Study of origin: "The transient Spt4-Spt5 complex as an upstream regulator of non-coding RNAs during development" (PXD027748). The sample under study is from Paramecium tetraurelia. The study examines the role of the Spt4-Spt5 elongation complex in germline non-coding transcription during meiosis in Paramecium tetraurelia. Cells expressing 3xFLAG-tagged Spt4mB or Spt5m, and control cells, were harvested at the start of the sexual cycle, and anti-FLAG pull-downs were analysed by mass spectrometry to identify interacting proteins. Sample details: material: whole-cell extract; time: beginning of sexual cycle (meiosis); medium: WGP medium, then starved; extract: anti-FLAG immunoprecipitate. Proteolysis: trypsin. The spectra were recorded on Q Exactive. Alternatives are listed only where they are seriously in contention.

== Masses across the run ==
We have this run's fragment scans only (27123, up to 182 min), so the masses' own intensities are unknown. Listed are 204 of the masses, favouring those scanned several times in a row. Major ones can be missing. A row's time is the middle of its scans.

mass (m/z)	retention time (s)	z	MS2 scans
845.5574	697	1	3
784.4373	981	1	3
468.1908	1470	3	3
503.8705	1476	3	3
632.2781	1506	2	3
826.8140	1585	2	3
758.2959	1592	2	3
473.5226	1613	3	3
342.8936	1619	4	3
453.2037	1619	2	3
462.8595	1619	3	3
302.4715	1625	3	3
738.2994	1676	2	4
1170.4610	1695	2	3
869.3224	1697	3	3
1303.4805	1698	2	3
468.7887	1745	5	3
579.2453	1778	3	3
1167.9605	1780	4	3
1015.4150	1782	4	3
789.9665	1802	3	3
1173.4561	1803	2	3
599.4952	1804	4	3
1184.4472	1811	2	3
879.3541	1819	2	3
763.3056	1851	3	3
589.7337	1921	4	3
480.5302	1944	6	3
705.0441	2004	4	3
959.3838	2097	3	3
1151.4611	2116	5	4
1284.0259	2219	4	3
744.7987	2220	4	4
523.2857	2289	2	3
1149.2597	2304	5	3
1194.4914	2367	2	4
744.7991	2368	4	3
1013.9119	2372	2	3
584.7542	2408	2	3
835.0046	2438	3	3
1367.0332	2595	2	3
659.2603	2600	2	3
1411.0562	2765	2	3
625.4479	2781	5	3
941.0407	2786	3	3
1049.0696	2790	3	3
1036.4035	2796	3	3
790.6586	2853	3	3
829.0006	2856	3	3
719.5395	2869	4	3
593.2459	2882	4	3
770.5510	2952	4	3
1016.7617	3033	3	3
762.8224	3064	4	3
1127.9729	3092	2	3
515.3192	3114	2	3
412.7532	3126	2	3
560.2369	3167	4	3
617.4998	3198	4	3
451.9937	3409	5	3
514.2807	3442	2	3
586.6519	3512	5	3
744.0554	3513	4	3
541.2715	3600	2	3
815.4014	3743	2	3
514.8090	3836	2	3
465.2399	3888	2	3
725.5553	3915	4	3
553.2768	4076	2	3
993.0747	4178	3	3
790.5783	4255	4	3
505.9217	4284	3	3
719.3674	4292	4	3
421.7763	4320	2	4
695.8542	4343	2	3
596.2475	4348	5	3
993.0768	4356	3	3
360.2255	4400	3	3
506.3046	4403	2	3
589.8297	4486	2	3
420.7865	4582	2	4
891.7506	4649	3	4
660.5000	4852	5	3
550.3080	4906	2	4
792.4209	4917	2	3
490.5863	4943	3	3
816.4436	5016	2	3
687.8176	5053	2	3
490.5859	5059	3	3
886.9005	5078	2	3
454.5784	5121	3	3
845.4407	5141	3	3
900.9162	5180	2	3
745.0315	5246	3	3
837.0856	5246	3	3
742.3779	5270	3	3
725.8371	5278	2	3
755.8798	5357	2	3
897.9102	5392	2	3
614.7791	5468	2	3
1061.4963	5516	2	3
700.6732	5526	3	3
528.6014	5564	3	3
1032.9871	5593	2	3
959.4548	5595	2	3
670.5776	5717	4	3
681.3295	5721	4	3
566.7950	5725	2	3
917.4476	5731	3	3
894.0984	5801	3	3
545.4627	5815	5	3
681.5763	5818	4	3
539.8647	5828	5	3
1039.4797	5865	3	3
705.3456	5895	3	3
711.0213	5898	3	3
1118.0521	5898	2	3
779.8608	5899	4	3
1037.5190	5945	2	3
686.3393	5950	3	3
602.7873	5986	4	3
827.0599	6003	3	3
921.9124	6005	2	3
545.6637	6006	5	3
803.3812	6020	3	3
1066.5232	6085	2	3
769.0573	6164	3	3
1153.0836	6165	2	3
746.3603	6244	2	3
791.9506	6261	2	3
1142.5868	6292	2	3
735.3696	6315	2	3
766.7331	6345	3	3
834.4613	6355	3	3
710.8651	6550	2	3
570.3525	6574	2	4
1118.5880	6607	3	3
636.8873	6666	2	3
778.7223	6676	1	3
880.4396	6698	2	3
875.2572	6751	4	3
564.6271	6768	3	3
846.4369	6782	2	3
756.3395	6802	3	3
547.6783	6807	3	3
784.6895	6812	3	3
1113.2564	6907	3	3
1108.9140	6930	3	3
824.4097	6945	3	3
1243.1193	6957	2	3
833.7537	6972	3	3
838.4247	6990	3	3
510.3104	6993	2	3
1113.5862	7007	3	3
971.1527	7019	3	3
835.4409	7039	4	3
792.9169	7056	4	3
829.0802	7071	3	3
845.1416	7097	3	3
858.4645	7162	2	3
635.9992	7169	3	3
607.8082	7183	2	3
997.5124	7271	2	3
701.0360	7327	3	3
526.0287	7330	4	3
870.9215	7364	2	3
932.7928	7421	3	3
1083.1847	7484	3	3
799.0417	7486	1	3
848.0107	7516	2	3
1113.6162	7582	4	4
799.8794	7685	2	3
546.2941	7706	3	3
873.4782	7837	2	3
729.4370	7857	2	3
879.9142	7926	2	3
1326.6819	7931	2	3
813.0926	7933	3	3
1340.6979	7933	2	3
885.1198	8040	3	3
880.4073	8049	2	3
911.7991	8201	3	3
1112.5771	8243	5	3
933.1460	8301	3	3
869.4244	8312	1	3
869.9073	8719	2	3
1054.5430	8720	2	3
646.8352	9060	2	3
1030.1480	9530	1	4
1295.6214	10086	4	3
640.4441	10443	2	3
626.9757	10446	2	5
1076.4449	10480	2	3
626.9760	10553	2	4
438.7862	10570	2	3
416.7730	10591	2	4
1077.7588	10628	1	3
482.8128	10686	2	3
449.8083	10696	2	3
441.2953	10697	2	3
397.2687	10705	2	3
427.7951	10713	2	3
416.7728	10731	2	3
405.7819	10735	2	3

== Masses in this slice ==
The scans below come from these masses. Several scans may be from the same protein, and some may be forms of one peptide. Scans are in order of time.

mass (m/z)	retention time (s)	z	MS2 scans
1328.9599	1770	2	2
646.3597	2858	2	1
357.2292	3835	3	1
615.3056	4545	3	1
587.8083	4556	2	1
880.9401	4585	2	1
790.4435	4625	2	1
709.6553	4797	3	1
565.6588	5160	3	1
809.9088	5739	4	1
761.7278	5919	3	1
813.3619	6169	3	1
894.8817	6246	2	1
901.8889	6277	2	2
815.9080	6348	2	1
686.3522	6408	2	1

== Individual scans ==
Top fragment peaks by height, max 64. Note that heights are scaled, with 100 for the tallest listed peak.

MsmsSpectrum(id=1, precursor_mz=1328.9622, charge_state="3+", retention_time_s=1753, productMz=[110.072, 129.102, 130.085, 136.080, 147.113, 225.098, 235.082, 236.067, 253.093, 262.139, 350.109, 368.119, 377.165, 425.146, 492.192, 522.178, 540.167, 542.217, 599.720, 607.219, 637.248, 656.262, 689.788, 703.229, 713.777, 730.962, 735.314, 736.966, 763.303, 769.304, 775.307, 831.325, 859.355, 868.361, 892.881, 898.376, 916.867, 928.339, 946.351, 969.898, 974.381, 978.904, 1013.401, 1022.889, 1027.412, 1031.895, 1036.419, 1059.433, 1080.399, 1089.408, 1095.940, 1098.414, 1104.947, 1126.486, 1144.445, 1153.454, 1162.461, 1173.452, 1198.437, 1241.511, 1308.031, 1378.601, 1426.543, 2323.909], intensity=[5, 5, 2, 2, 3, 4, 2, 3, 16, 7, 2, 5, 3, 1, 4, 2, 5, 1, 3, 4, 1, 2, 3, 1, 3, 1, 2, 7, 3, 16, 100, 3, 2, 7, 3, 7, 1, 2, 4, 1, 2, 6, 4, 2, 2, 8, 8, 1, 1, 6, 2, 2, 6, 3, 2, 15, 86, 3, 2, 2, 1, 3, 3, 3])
Proposed sequence: none found

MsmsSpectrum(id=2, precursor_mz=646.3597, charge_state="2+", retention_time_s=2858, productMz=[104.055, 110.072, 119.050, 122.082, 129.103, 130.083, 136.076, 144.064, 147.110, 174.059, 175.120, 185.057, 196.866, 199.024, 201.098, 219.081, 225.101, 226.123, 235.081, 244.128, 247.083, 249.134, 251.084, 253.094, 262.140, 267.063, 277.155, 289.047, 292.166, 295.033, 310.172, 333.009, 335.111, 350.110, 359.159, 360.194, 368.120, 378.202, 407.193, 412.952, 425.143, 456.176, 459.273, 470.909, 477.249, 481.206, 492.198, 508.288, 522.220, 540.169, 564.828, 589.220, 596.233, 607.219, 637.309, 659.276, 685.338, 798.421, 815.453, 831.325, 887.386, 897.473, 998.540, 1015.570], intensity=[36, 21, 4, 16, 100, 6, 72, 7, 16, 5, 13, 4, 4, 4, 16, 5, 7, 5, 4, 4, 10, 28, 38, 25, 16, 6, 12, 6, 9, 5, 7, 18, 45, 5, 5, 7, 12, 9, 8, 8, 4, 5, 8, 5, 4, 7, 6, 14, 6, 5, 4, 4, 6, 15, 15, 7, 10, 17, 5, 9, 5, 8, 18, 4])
Proposed sequence: YLTVINEQRR
Confidence: 90%
Next best: nothing close
Protein: 60S ribosomal protein L35 (GSPATT00027797001, A0BDZ9)
Peak identities:
136.076	immonium Y
998.540	y8-NH3
798.421	y6-NH3
508.288	y8++
175.120	y1
277.155	b2
685.338	y5-NH3
378.202	b3
459.273	y3
360.194	b3-H2O
815.453	y6
1015.570	y8
564.828	y9++

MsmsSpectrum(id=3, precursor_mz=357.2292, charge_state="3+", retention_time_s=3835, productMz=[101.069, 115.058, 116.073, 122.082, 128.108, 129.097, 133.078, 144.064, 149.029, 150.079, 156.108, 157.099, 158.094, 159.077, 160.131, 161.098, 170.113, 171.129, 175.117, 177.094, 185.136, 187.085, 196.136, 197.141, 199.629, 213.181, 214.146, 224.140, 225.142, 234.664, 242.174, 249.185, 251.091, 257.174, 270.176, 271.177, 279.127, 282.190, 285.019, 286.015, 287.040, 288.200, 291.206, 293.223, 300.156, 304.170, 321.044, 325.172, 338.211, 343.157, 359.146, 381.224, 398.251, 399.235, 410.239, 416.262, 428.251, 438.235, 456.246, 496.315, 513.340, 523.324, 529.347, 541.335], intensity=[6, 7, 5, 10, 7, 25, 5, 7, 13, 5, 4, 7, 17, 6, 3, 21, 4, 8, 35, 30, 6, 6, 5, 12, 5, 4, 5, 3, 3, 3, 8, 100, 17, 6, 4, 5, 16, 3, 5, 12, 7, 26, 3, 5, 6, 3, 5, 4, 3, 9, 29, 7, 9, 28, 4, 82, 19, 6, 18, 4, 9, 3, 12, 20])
Proposed sequence: LKGELIQLR
Confidence: 95%
Next best: nothing close
Protein: 60S ribosomal protein L35 (GSPATT00027797001, A0BDZ9)
Peak identities:
416.262	y3
175.117	y1
399.235	y3-NH3
288.200	y2
541.335	b5
428.251	b4
158.094	y1-NH3
529.347	y4
513.340	a5
398.251	y3-H2O
300.156	GEL internal
271.177	y2-NH3
410.239	b4-H2O
523.324	b5-H2O

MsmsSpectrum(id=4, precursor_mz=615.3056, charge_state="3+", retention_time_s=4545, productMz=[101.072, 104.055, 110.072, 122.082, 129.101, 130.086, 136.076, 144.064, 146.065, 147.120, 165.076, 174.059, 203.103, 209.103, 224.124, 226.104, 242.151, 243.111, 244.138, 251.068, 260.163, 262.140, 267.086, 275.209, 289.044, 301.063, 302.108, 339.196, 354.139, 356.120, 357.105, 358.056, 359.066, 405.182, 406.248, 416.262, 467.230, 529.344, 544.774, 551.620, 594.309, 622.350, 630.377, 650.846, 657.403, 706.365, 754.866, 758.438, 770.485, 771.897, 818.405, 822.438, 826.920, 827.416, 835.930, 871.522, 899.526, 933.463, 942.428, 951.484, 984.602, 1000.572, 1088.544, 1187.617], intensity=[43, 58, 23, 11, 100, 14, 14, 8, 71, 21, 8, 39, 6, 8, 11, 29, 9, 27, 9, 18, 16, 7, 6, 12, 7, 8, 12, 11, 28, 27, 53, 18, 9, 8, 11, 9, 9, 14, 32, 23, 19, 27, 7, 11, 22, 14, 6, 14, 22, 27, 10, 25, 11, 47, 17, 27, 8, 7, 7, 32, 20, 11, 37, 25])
Proposed sequence: [Acetyl]-MQNQIVHESISEMKK
Confidence: 99%
Next best: nothing close
Protein: Carbonic anhydrase (GSPATT00024336001, A0E8J0)
Peak identities:
129.101	y1-H2O
146.065	a1
104.055	immonium M
827.416	y14-NH3++
101.072	immonium Q
174.059	b1
1088.544	y9
951.484	y8
544.774	y9++
354.139	HES internal
771.897	y13++
243.111	QN internal
1187.617	y10
822.438	y7
110.072	immonium H
594.309	y10++
835.930	y14++
706.365	y12-NH3++
130.086	y1-NH3
275.209	y2
650.846	y11++
406.248	y3
826.920	y14-H2O++
242.151	QI internal
933.463	y8-H2O
Apparently also in the isolation window: ETTELQIQLR (2+, m/z 615.84): y3 416.262, y4 529.344, y5 657.403, y6 770.485, y7 899.526

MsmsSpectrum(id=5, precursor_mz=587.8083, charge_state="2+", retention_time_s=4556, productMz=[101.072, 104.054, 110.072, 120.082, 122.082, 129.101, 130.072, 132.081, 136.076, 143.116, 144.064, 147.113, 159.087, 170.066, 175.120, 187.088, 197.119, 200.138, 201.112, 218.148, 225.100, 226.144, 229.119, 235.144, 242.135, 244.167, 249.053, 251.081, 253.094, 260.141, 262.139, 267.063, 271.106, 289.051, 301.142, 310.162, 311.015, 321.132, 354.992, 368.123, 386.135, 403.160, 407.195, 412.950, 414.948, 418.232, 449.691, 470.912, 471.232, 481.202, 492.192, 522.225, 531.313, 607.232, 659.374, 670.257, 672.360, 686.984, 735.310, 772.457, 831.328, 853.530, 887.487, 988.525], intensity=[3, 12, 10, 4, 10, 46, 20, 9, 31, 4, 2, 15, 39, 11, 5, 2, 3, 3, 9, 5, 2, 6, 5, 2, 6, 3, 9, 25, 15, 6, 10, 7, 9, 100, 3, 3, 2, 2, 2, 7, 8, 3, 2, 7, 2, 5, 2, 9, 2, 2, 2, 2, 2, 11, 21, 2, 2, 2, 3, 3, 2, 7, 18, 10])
Proposed sequence: WTDIAGLEAAK
Confidence: 90%
Next best: nothing close
Protein: AAA+ ATPase domain-containing protein (GSPATT00036880001, A0CBD0)
Peak identities:
659.374	y7
887.487	y9
147.113	y1
988.525	y10
260.141	a2
218.148	y2
418.232	y4
403.160	b3
772.457	y8
200.138	y2-H2O
531.313	y5

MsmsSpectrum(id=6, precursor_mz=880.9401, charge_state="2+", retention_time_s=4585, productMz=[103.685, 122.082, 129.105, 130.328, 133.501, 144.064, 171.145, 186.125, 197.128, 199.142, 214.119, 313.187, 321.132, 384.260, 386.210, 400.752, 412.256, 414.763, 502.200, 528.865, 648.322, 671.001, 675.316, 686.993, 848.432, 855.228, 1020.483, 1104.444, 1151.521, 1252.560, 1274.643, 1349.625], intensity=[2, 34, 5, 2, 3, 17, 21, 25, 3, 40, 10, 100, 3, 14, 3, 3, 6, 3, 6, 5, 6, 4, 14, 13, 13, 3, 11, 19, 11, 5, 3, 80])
Proposed sequence: VVNVPTMGDSITEGDVK
Confidence: 99%
Next best: nothing close
Protein: dihydrolipoyllysine-residue succinyltransferase (GSPATT00019551001, A0DS30)
Peak identities:
313.187	b3
1349.625	y13
199.142	b2
186.125	VN-CO internal
675.316	y13++
384.260	a4
848.432	y8
1020.483	y10
1151.521	y11
214.119	VN internal
648.322	y6
502.200	PTMGD internal
412.256	b4
1252.560	y12
197.128	VP internal

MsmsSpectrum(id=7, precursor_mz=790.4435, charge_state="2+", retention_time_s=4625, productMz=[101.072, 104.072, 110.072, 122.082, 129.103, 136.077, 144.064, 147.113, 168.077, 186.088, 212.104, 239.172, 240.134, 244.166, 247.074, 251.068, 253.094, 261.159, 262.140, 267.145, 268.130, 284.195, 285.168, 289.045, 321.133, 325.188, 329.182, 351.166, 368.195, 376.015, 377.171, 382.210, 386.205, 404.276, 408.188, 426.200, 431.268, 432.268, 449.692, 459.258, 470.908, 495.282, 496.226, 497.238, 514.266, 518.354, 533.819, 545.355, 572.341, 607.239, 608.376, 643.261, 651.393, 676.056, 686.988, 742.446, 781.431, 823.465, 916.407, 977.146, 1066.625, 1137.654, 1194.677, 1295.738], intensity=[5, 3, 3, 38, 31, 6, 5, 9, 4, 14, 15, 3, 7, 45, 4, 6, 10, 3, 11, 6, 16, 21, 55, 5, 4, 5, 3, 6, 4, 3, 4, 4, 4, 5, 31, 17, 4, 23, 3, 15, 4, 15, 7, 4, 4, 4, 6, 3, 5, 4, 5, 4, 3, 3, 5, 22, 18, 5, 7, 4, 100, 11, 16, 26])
Proposed sequence: QGVTGAPNIGLISQPK
Confidence: 99%
Next best: nothing close
Protein: Sm protein B (GSPATT00037295001, A0CCJ3)
Peak identities:
1066.625	y10
244.166	y2
129.103	y1-H2O
1295.738	y13
742.446	y7
284.195	IGL internal
781.431	precursor-H2O++
426.200	b5-NH3
1194.677	y12
268.130	b3-NH3
212.104	PN internal
459.258	y4
186.088	b2
1137.654	y11
147.113	y1
533.819	y10++
267.145	b3-H2O
608.376	PNIGLI internal
572.341	y5
325.188	PNI internal
101.072	a1
368.195	b4-H2O
514.266	b6
386.205	b4
382.210	PNIG internal
168.077	b2-H2O
497.238	b6-NH3
329.182	ISQ internal

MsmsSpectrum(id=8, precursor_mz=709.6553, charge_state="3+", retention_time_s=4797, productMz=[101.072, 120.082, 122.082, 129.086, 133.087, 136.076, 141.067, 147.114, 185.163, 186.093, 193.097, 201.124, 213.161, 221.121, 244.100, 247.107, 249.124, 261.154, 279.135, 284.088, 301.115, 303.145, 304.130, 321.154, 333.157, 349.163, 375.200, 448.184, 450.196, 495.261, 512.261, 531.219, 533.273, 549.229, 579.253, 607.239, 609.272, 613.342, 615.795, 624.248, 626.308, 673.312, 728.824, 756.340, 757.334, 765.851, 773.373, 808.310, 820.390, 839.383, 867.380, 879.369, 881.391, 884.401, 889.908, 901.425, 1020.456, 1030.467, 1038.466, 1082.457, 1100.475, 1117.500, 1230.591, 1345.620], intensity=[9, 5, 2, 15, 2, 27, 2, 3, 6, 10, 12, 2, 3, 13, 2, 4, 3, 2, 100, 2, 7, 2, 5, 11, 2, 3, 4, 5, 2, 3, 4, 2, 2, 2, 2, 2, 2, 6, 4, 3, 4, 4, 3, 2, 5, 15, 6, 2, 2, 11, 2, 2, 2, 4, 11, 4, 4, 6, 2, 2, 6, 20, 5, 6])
Proposed sequence: GAGYTFGQDISEQFNHNNK
Confidence: 99%
Next best: nothing close
Protein: Serine/threonine-protein phosphatase (GSPATT00016101001, A0DDZ2)
Peak identities:
136.076	immonium Y
1117.500	y9
765.851	y13++
839.383	y14++
889.908	y15++
101.072	a2
301.115	GQD internal
1100.475	y9-NH3
773.373	y6
1030.467	y8
1345.620	y11
120.082	immonium F
1230.591	y10
757.334	y13-NH3++
448.184	FGQD internal
375.200	y3
884.401	y7-NH3
512.261	y4
901.425	y7
615.795	y10++
626.308	y5
673.312	y11++
249.124	TF internal
728.824	y12-NH3++
147.114	y1
201.124	IS internal
579.253	b6-H2O
879.369	b9-H2O
261.154	y2
756.340	y6-NH3
609.272	y5-NH3
881.391	y15-NH3++
450.196	b5
333.157	FGQ internal

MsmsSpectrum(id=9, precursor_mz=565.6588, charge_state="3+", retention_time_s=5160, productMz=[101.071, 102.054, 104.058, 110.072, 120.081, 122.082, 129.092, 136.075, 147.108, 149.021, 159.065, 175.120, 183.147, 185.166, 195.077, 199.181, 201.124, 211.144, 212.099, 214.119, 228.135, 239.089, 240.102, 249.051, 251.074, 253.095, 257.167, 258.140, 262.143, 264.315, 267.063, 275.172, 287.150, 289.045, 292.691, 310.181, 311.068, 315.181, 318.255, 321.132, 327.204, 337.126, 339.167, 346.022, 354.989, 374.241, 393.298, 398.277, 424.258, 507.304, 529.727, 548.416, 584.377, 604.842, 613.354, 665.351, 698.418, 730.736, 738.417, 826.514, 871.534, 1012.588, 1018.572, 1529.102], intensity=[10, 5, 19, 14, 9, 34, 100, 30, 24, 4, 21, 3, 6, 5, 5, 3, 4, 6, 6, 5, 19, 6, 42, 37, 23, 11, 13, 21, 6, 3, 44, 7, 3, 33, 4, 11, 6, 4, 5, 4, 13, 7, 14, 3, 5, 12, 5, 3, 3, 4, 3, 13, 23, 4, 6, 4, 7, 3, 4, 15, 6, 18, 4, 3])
Proposed sequence: EQVLNVWKNPIVQK
Confidence: 98%
Next best: nothing close
Protein: Carbonic anhydrase (GSPATT00024336001, A0E8J0)
Peak identities:
240.102	b2-H2O
584.377	y5
258.140	y2-NH3
1012.588	y8
826.514	y7
339.167	b3-H2O
327.204	VLN internal
374.241	y3
101.071	immonium Q
698.418	y6
275.172	y2
613.354	y10++
102.054	a1
665.351	b6-H2O
604.842	y10-NH3++
292.691	y5++
424.258	NPIV internal

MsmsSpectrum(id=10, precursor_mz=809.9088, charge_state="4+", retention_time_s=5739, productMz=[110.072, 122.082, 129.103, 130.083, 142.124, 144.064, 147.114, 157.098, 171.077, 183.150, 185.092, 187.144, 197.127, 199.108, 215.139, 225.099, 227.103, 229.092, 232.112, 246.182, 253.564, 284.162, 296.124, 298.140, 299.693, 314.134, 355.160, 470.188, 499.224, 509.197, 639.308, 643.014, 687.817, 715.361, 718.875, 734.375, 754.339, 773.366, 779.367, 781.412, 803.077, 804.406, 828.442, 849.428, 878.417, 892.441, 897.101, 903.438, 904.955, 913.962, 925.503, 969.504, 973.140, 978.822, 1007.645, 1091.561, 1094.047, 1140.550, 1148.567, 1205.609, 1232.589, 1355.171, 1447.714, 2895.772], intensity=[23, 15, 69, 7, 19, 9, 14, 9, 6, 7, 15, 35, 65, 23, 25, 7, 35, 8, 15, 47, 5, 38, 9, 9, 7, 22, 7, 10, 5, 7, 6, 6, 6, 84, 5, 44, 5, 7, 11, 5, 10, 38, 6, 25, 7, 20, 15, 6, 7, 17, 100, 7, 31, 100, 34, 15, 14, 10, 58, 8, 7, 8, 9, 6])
Proposed sequence: ITSPEANNLDNQIQHLYQCKPLPEQDVK as its M+1 isotope
Confidence: 75%
Next best: ITSPEANNLDNQIQ[Deamidated]HLYQCKPLPEQDVK [5%]
Deamidation and a 13C precursor both add about 1 Da.
Protein: Serine/threonine-protein phosphatase (GSPATT00016101001, A0DDZ2), if the peptide is right
Peak identities (best match):
978.822	y25+++
925.503	y8
715.361	y6
129.103	y1-H2O
197.127	b2-H2O
1148.567	y19++
246.182	y2
284.162	b3-H2O
187.144	a2
227.103	PE internal
849.428	y14++
215.139	b2
110.072	immonium H
199.108	PE-CO internal
314.134	SPE internal
185.092	SP internal
232.112	CK internal
147.114	y1
470.188	PEQD internal
298.140	PEA internal
296.124	SPE-H2O internal
1447.714	y12
157.098	SP-CO internal
229.092	NN internal
355.160	PEQ internal
904.955	y15-NH3++
903.438	y23+++
828.442	y7
639.308	PEANNL internal

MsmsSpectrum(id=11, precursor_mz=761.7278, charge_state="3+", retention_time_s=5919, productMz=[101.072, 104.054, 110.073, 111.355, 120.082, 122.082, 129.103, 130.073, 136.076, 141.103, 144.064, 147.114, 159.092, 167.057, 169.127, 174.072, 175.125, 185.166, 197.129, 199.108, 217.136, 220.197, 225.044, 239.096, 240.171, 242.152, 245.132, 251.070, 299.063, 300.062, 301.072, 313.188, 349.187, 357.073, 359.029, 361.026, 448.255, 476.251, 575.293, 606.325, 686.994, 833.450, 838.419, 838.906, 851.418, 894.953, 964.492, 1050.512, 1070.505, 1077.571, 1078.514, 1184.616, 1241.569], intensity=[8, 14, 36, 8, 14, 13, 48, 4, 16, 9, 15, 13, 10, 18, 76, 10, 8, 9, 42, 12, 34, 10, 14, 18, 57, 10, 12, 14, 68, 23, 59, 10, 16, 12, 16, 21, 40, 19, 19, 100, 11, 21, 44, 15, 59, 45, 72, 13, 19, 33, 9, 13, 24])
Proposed sequence: EPAPVLPTVHYNMGGIPTNFK as its M+1 isotope
Confidence: 90%
Next best: nothing close
Protein: Succinate dehydrogenase [ubiquinone] flavoprotein subunit, mitochondrial (GSPATT00035998001, A0C7V0)
Peak identities:
606.325	y5
964.492	y9
129.103	y1-H2O
894.953	y16++
838.419	y15++
110.073	immonium H
833.450	y8
476.251	b5-H2O
136.076	immonium Y
120.082	immonium F
104.054	immonium M
147.114	y1
199.108	a2
1078.514	y10

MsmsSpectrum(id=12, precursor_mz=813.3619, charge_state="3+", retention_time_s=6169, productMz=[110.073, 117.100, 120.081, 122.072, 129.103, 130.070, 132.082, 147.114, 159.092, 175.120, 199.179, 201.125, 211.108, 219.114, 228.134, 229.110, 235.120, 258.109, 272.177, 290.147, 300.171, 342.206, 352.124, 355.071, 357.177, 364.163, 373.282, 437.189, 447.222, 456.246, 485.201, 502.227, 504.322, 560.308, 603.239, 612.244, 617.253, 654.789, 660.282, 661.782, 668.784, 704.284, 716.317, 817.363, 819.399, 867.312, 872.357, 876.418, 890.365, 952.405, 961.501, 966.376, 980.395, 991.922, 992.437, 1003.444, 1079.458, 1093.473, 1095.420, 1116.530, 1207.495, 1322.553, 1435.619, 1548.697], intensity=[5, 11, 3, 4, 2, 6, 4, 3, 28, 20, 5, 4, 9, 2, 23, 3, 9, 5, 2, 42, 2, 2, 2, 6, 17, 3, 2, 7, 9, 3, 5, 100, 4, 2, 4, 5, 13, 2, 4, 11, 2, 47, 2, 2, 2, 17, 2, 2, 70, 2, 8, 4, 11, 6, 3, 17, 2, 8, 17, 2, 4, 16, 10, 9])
Proposed sequence: VQEVPHEGPMCDLLWSDPDDR
Confidence: 99%
Next best: nothing close
Protein: Serine/threonine-protein phosphatase (GSPATT00016101001, A0DDZ2)
Peak identities:
502.227	y4
890.365	y7
704.284	y6
290.147	y2
159.092	immonium W
228.134	b2
175.120	y1
357.177	b3
1003.444	y8
1322.553	b12
617.253	y5
661.782	b12++
1435.619	b13
235.120	PH internal
211.108	b2-NH3
991.922	y17++
258.109	QE internal
485.201	y4-NH3
110.073	immonium H
364.163	PHE internal
456.246	b4
876.418	b8
272.177	LW-CO internal
819.399	b7
1116.530	y9
872.357	y7-H2O
300.171	LW internal

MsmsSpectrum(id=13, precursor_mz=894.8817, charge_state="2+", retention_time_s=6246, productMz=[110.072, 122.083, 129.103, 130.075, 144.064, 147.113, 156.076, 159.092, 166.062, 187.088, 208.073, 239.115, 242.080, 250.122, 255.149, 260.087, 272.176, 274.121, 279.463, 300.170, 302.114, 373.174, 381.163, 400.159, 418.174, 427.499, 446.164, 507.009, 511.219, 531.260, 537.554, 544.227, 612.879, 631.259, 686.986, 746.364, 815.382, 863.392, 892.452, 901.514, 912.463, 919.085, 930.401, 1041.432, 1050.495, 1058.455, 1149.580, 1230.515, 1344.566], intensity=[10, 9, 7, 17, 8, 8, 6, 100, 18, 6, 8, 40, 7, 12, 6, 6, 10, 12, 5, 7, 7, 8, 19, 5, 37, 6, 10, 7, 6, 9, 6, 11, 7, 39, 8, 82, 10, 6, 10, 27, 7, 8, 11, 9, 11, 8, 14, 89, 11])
Proposed sequence: GSDWLGDQDAISYMCK
Confidence: 99%
Next best: nothing close
Protein: Succinate dehydrogenase [ubiquinone] flavoprotein subunit, mitochondrial (GSPATT00035998001, A0C7V0)
Peak identities:
159.092	immonium W
1230.515	y11
631.259	y5
418.174	a4
381.163	y3
274.121	DW-CO internal
250.122	y2
544.227	y4
930.401	y8
446.164	b4
272.176	WL-CO internal
815.382	y7
1041.432	y9-NH3
1058.455	y9
147.113	y1
129.103	y1-H2O
242.080	b3-H2O
302.114	DW internal
300.170	WL internal
260.087	b3

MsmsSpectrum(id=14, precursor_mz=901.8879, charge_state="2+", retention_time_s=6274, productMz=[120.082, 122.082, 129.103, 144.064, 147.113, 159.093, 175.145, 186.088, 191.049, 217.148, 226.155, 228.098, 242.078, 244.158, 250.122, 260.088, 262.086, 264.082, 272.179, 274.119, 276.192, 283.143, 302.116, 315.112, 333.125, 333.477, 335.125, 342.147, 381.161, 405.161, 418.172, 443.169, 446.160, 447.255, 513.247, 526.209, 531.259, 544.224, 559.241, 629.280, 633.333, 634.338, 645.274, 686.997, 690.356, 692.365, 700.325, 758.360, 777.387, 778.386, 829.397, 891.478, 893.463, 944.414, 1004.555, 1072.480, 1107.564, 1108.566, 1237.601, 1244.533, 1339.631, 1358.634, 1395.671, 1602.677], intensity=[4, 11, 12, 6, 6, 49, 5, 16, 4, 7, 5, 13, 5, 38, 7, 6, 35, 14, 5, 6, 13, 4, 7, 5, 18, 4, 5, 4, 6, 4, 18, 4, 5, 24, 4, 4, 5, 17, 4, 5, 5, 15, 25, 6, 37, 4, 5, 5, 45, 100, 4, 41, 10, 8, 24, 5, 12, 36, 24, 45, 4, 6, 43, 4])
Proposed sequence: GSDWLGDQDAITYMCK
Confidence: 99%
Next best: nothing close
Protein: a variant or close relative of Succinate dehydrogenase [ubiquinone] flavoprotein subunit, mitochondrial (GSPATT00035998001, A0C7V0)
Peak identities:
159.093	immonium W
1244.533	y11
645.274	y5
418.172	a4
544.224	y4
129.103	y1-H2O
944.414	y8
250.122	y2
147.113	y1
381.161	y3
260.088	b3
446.160	b4
531.259	a5
242.078	b3-H2O
1072.480	y9
758.360	y6
559.241	b5
829.397	y7

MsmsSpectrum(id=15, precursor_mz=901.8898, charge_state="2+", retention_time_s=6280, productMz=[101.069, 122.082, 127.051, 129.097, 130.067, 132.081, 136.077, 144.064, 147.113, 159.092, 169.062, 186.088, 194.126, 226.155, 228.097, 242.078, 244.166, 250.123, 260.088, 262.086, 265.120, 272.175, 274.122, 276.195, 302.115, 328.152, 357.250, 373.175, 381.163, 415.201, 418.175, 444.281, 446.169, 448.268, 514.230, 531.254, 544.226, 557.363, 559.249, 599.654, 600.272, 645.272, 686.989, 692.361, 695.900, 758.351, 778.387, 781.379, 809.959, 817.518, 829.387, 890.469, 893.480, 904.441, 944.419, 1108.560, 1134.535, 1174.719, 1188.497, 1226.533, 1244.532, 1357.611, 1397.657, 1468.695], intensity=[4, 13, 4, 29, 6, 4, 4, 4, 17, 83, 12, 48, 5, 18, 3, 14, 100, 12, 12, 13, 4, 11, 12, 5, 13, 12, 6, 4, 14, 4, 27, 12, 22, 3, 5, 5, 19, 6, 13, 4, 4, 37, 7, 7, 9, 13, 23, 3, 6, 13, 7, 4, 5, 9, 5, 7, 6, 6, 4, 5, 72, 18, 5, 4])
Same precursor as scan 14 and at about the same time. Shared peaks include that scan's y2, y3, y4, y5, y6, y7, y8 and y11.
Proposed sequence: GSDWLGDQDAITYMCK
Confidence: 99%
Next best: nothing close
Protein: a variant or close relative of Succinate dehydrogenase [ubiquinone] flavoprotein subunit, mitochondrial (GSPATT00035998001, A0C7V0)
Peak identities:
159.092	immonium W
1244.532	y11
645.272	y5
418.175	a4
446.169	b4
544.226	y4
1357.611	y12
147.113	y1
381.163	y3
242.078	b3-H2O
302.115	DW internal
559.249	b5
758.351	y6
260.088	b3
250.123	y2
829.387	y7
944.419	y8
531.254	a5
1226.533	y11-H2O
415.201	DWL internal
136.077	immonium Y
101.069	immonium Q
265.120	TY internal
127.051	b2-H2O

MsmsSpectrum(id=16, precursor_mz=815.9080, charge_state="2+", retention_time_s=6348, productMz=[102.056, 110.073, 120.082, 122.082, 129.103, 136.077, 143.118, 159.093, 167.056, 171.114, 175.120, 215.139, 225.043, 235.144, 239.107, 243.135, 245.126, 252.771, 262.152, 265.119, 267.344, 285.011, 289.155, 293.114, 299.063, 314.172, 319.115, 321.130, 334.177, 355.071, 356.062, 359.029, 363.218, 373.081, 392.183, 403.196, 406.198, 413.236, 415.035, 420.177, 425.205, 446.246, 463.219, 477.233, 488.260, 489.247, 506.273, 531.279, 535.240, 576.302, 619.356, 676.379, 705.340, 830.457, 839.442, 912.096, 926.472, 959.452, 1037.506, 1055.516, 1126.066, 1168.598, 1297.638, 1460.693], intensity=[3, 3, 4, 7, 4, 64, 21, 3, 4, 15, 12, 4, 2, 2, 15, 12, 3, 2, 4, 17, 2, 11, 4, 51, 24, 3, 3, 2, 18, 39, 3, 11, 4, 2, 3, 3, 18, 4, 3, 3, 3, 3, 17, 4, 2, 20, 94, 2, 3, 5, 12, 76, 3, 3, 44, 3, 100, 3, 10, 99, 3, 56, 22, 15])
Proposed sequence: AVYELESYGLPFSR
Confidence: 99%
Next best: nothing close
Protein: Succinate dehydrogenase [ubiquinone] flavoprotein subunit, mitochondrial (GSPATT00035998001, A0C7V0)
Peak identities:
926.472	y8
1055.516	y9
506.273	y4
676.379	y6
136.077	immonium Y
1168.598	y10
293.114	YE internal
839.442	y7
1297.638	y11
143.118	a2
489.247	y4-NH3
334.177	b3
406.198	YEL internal
265.119	YE-CO internal
463.219	b4
171.114	b2
1460.693	y12
243.135	EL internal
619.356	y5
175.120	y1
1037.506	y9-H2O
576.302	b5
120.082	immonium F
215.139	EL-CO internal
262.152	y2
102.056	immonium E
392.183	VYE internal
245.126	y2-NH3
535.240	YELE internal
705.340	b6
488.260	y4-H2O

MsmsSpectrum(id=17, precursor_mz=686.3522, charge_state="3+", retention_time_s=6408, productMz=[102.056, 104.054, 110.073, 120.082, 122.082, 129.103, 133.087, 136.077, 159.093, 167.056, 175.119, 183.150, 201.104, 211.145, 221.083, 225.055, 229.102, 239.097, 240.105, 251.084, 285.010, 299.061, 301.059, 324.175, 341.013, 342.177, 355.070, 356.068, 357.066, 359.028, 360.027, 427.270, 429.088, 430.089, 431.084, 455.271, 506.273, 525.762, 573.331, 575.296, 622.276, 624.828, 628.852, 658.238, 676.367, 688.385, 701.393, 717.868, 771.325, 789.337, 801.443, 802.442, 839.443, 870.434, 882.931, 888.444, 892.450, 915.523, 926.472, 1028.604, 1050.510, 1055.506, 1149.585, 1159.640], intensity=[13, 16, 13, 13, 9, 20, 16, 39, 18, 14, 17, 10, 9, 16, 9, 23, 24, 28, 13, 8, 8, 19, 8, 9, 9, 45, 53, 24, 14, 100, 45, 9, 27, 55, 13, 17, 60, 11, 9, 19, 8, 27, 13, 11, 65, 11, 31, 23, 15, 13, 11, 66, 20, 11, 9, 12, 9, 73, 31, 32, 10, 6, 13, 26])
Proposed sequence: EAPKAVYELESYGLPFSR as its M+1 isotope
Confidence: 90%
Next best: nothing close
Protein: Succinate dehydrogenase [ubiquinone] flavoprotein subunit, mitochondrial (GSPATT00035998001, A0C7V0)
Peak identities:
676.367	y6
506.273	y4
136.077	immonium Y
926.472	y8
839.443	y7
175.119	y1
102.056	a1
120.082	immonium F
888.444	b8
870.434	b8-H2O
1055.506	y9

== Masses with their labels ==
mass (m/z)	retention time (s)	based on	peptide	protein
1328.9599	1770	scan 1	unknown	-
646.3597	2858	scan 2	YLTVINEQRR	60S ribosomal protein L35 (A0BDZ9)
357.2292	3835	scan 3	LKGELIQLR	60S ribosomal protein L35 (A0BDZ9)
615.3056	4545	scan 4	[Acetyl]-MQNQIVHESISEMKK	Carbonic anhydrase (A0E8J0)
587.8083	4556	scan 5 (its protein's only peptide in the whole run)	WTDIAGLEAAK	AAA+ ATPase domain-containing protein (A0CBD0) (rests on one peptide)
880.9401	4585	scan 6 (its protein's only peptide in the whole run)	VVNVPTMGDSITEGDVK	dihydrolipoyllysine-residue succinyltransferase (A0DS30) (rests on one peptide)
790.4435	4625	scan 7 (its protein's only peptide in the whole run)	QGVTGAPNIGLISQPK	Sm protein B (A0CCJ3) (rests on one peptide)
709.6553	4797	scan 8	GAGYTFGQDISEQFNHNNK	Serine/threonine-protein phosphatase (A0DDZ2)
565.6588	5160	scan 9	EQVLNVWKNPIVQK	Carbonic anhydrase (A0E8J0)
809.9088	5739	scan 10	ITSPEANNLDNQIQHLYQCKPLPEQDVK as its M+1 isotope (uncertain)	Serine/threonine-protein phosphatase (A0DDZ2), if the peptide is right
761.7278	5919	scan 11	EPAPVLPTVHYNMGGIPTNFK as its M+1 isotope	Succinate dehydrogenase [ubiquinone] flavoprotein subunit, mitochondrial (A0C7V0)
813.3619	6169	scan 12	VQEVPHEGPMCDLLWSDPDDR	Serine/threonine-protein phosphatase (A0DDZ2)
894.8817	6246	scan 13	GSDWLGDQDAISYMCK	Succinate dehydrogenase [ubiquinone] flavoprotein subunit, mitochondrial (A0C7V0)
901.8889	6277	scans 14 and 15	GSDWLGDQDAITYMCK	a variant or close relative of Succinate dehydrogenase [ubiquinone] flavoprotein subunit, mitochondrial (A0C7V0)
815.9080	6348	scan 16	AVYELESYGLPFSR	Succinate dehydrogenase [ubiquinone] flavoprotein subunit, mitochondrial (A0C7V0)
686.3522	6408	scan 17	EAPKAVYELESYGLPFSR as its M+1 isotope	Succinate dehydrogenase [ubiquinone] flavoprotein subunit, mitochondrial (A0C7V0)

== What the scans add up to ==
- Scans 2 and 3: 2 peptides of 60S ribosomal protein L35 (GSPATT00027797001, A0BDZ9). These scans cover residues 25-33 and 58-67 of its 124 residues.
- Scans 4 and 9: 2 peptides of Carbonic anhydrase (GSPATT00024336001, A0E8J0). These scans cover residues 1-15 and 167-180 of its 297 residues.
- Scans 8 and 12: 2 peptides of Serine/threonine-protein phosphatase (GSPATT00016101001, A0DDZ2). These scans cover residues 189-209 and 218-236 of its 312 residues. Scan 10 may belong here too.
- Scans 11, 13, 14, 15, 16 and 17: 5 peptides of Succinate dehydrogenase [ubiquinone] flavoprotein subunit, mitochondrial (GSPATT00035998001, A0C7V0) or of its close relatives.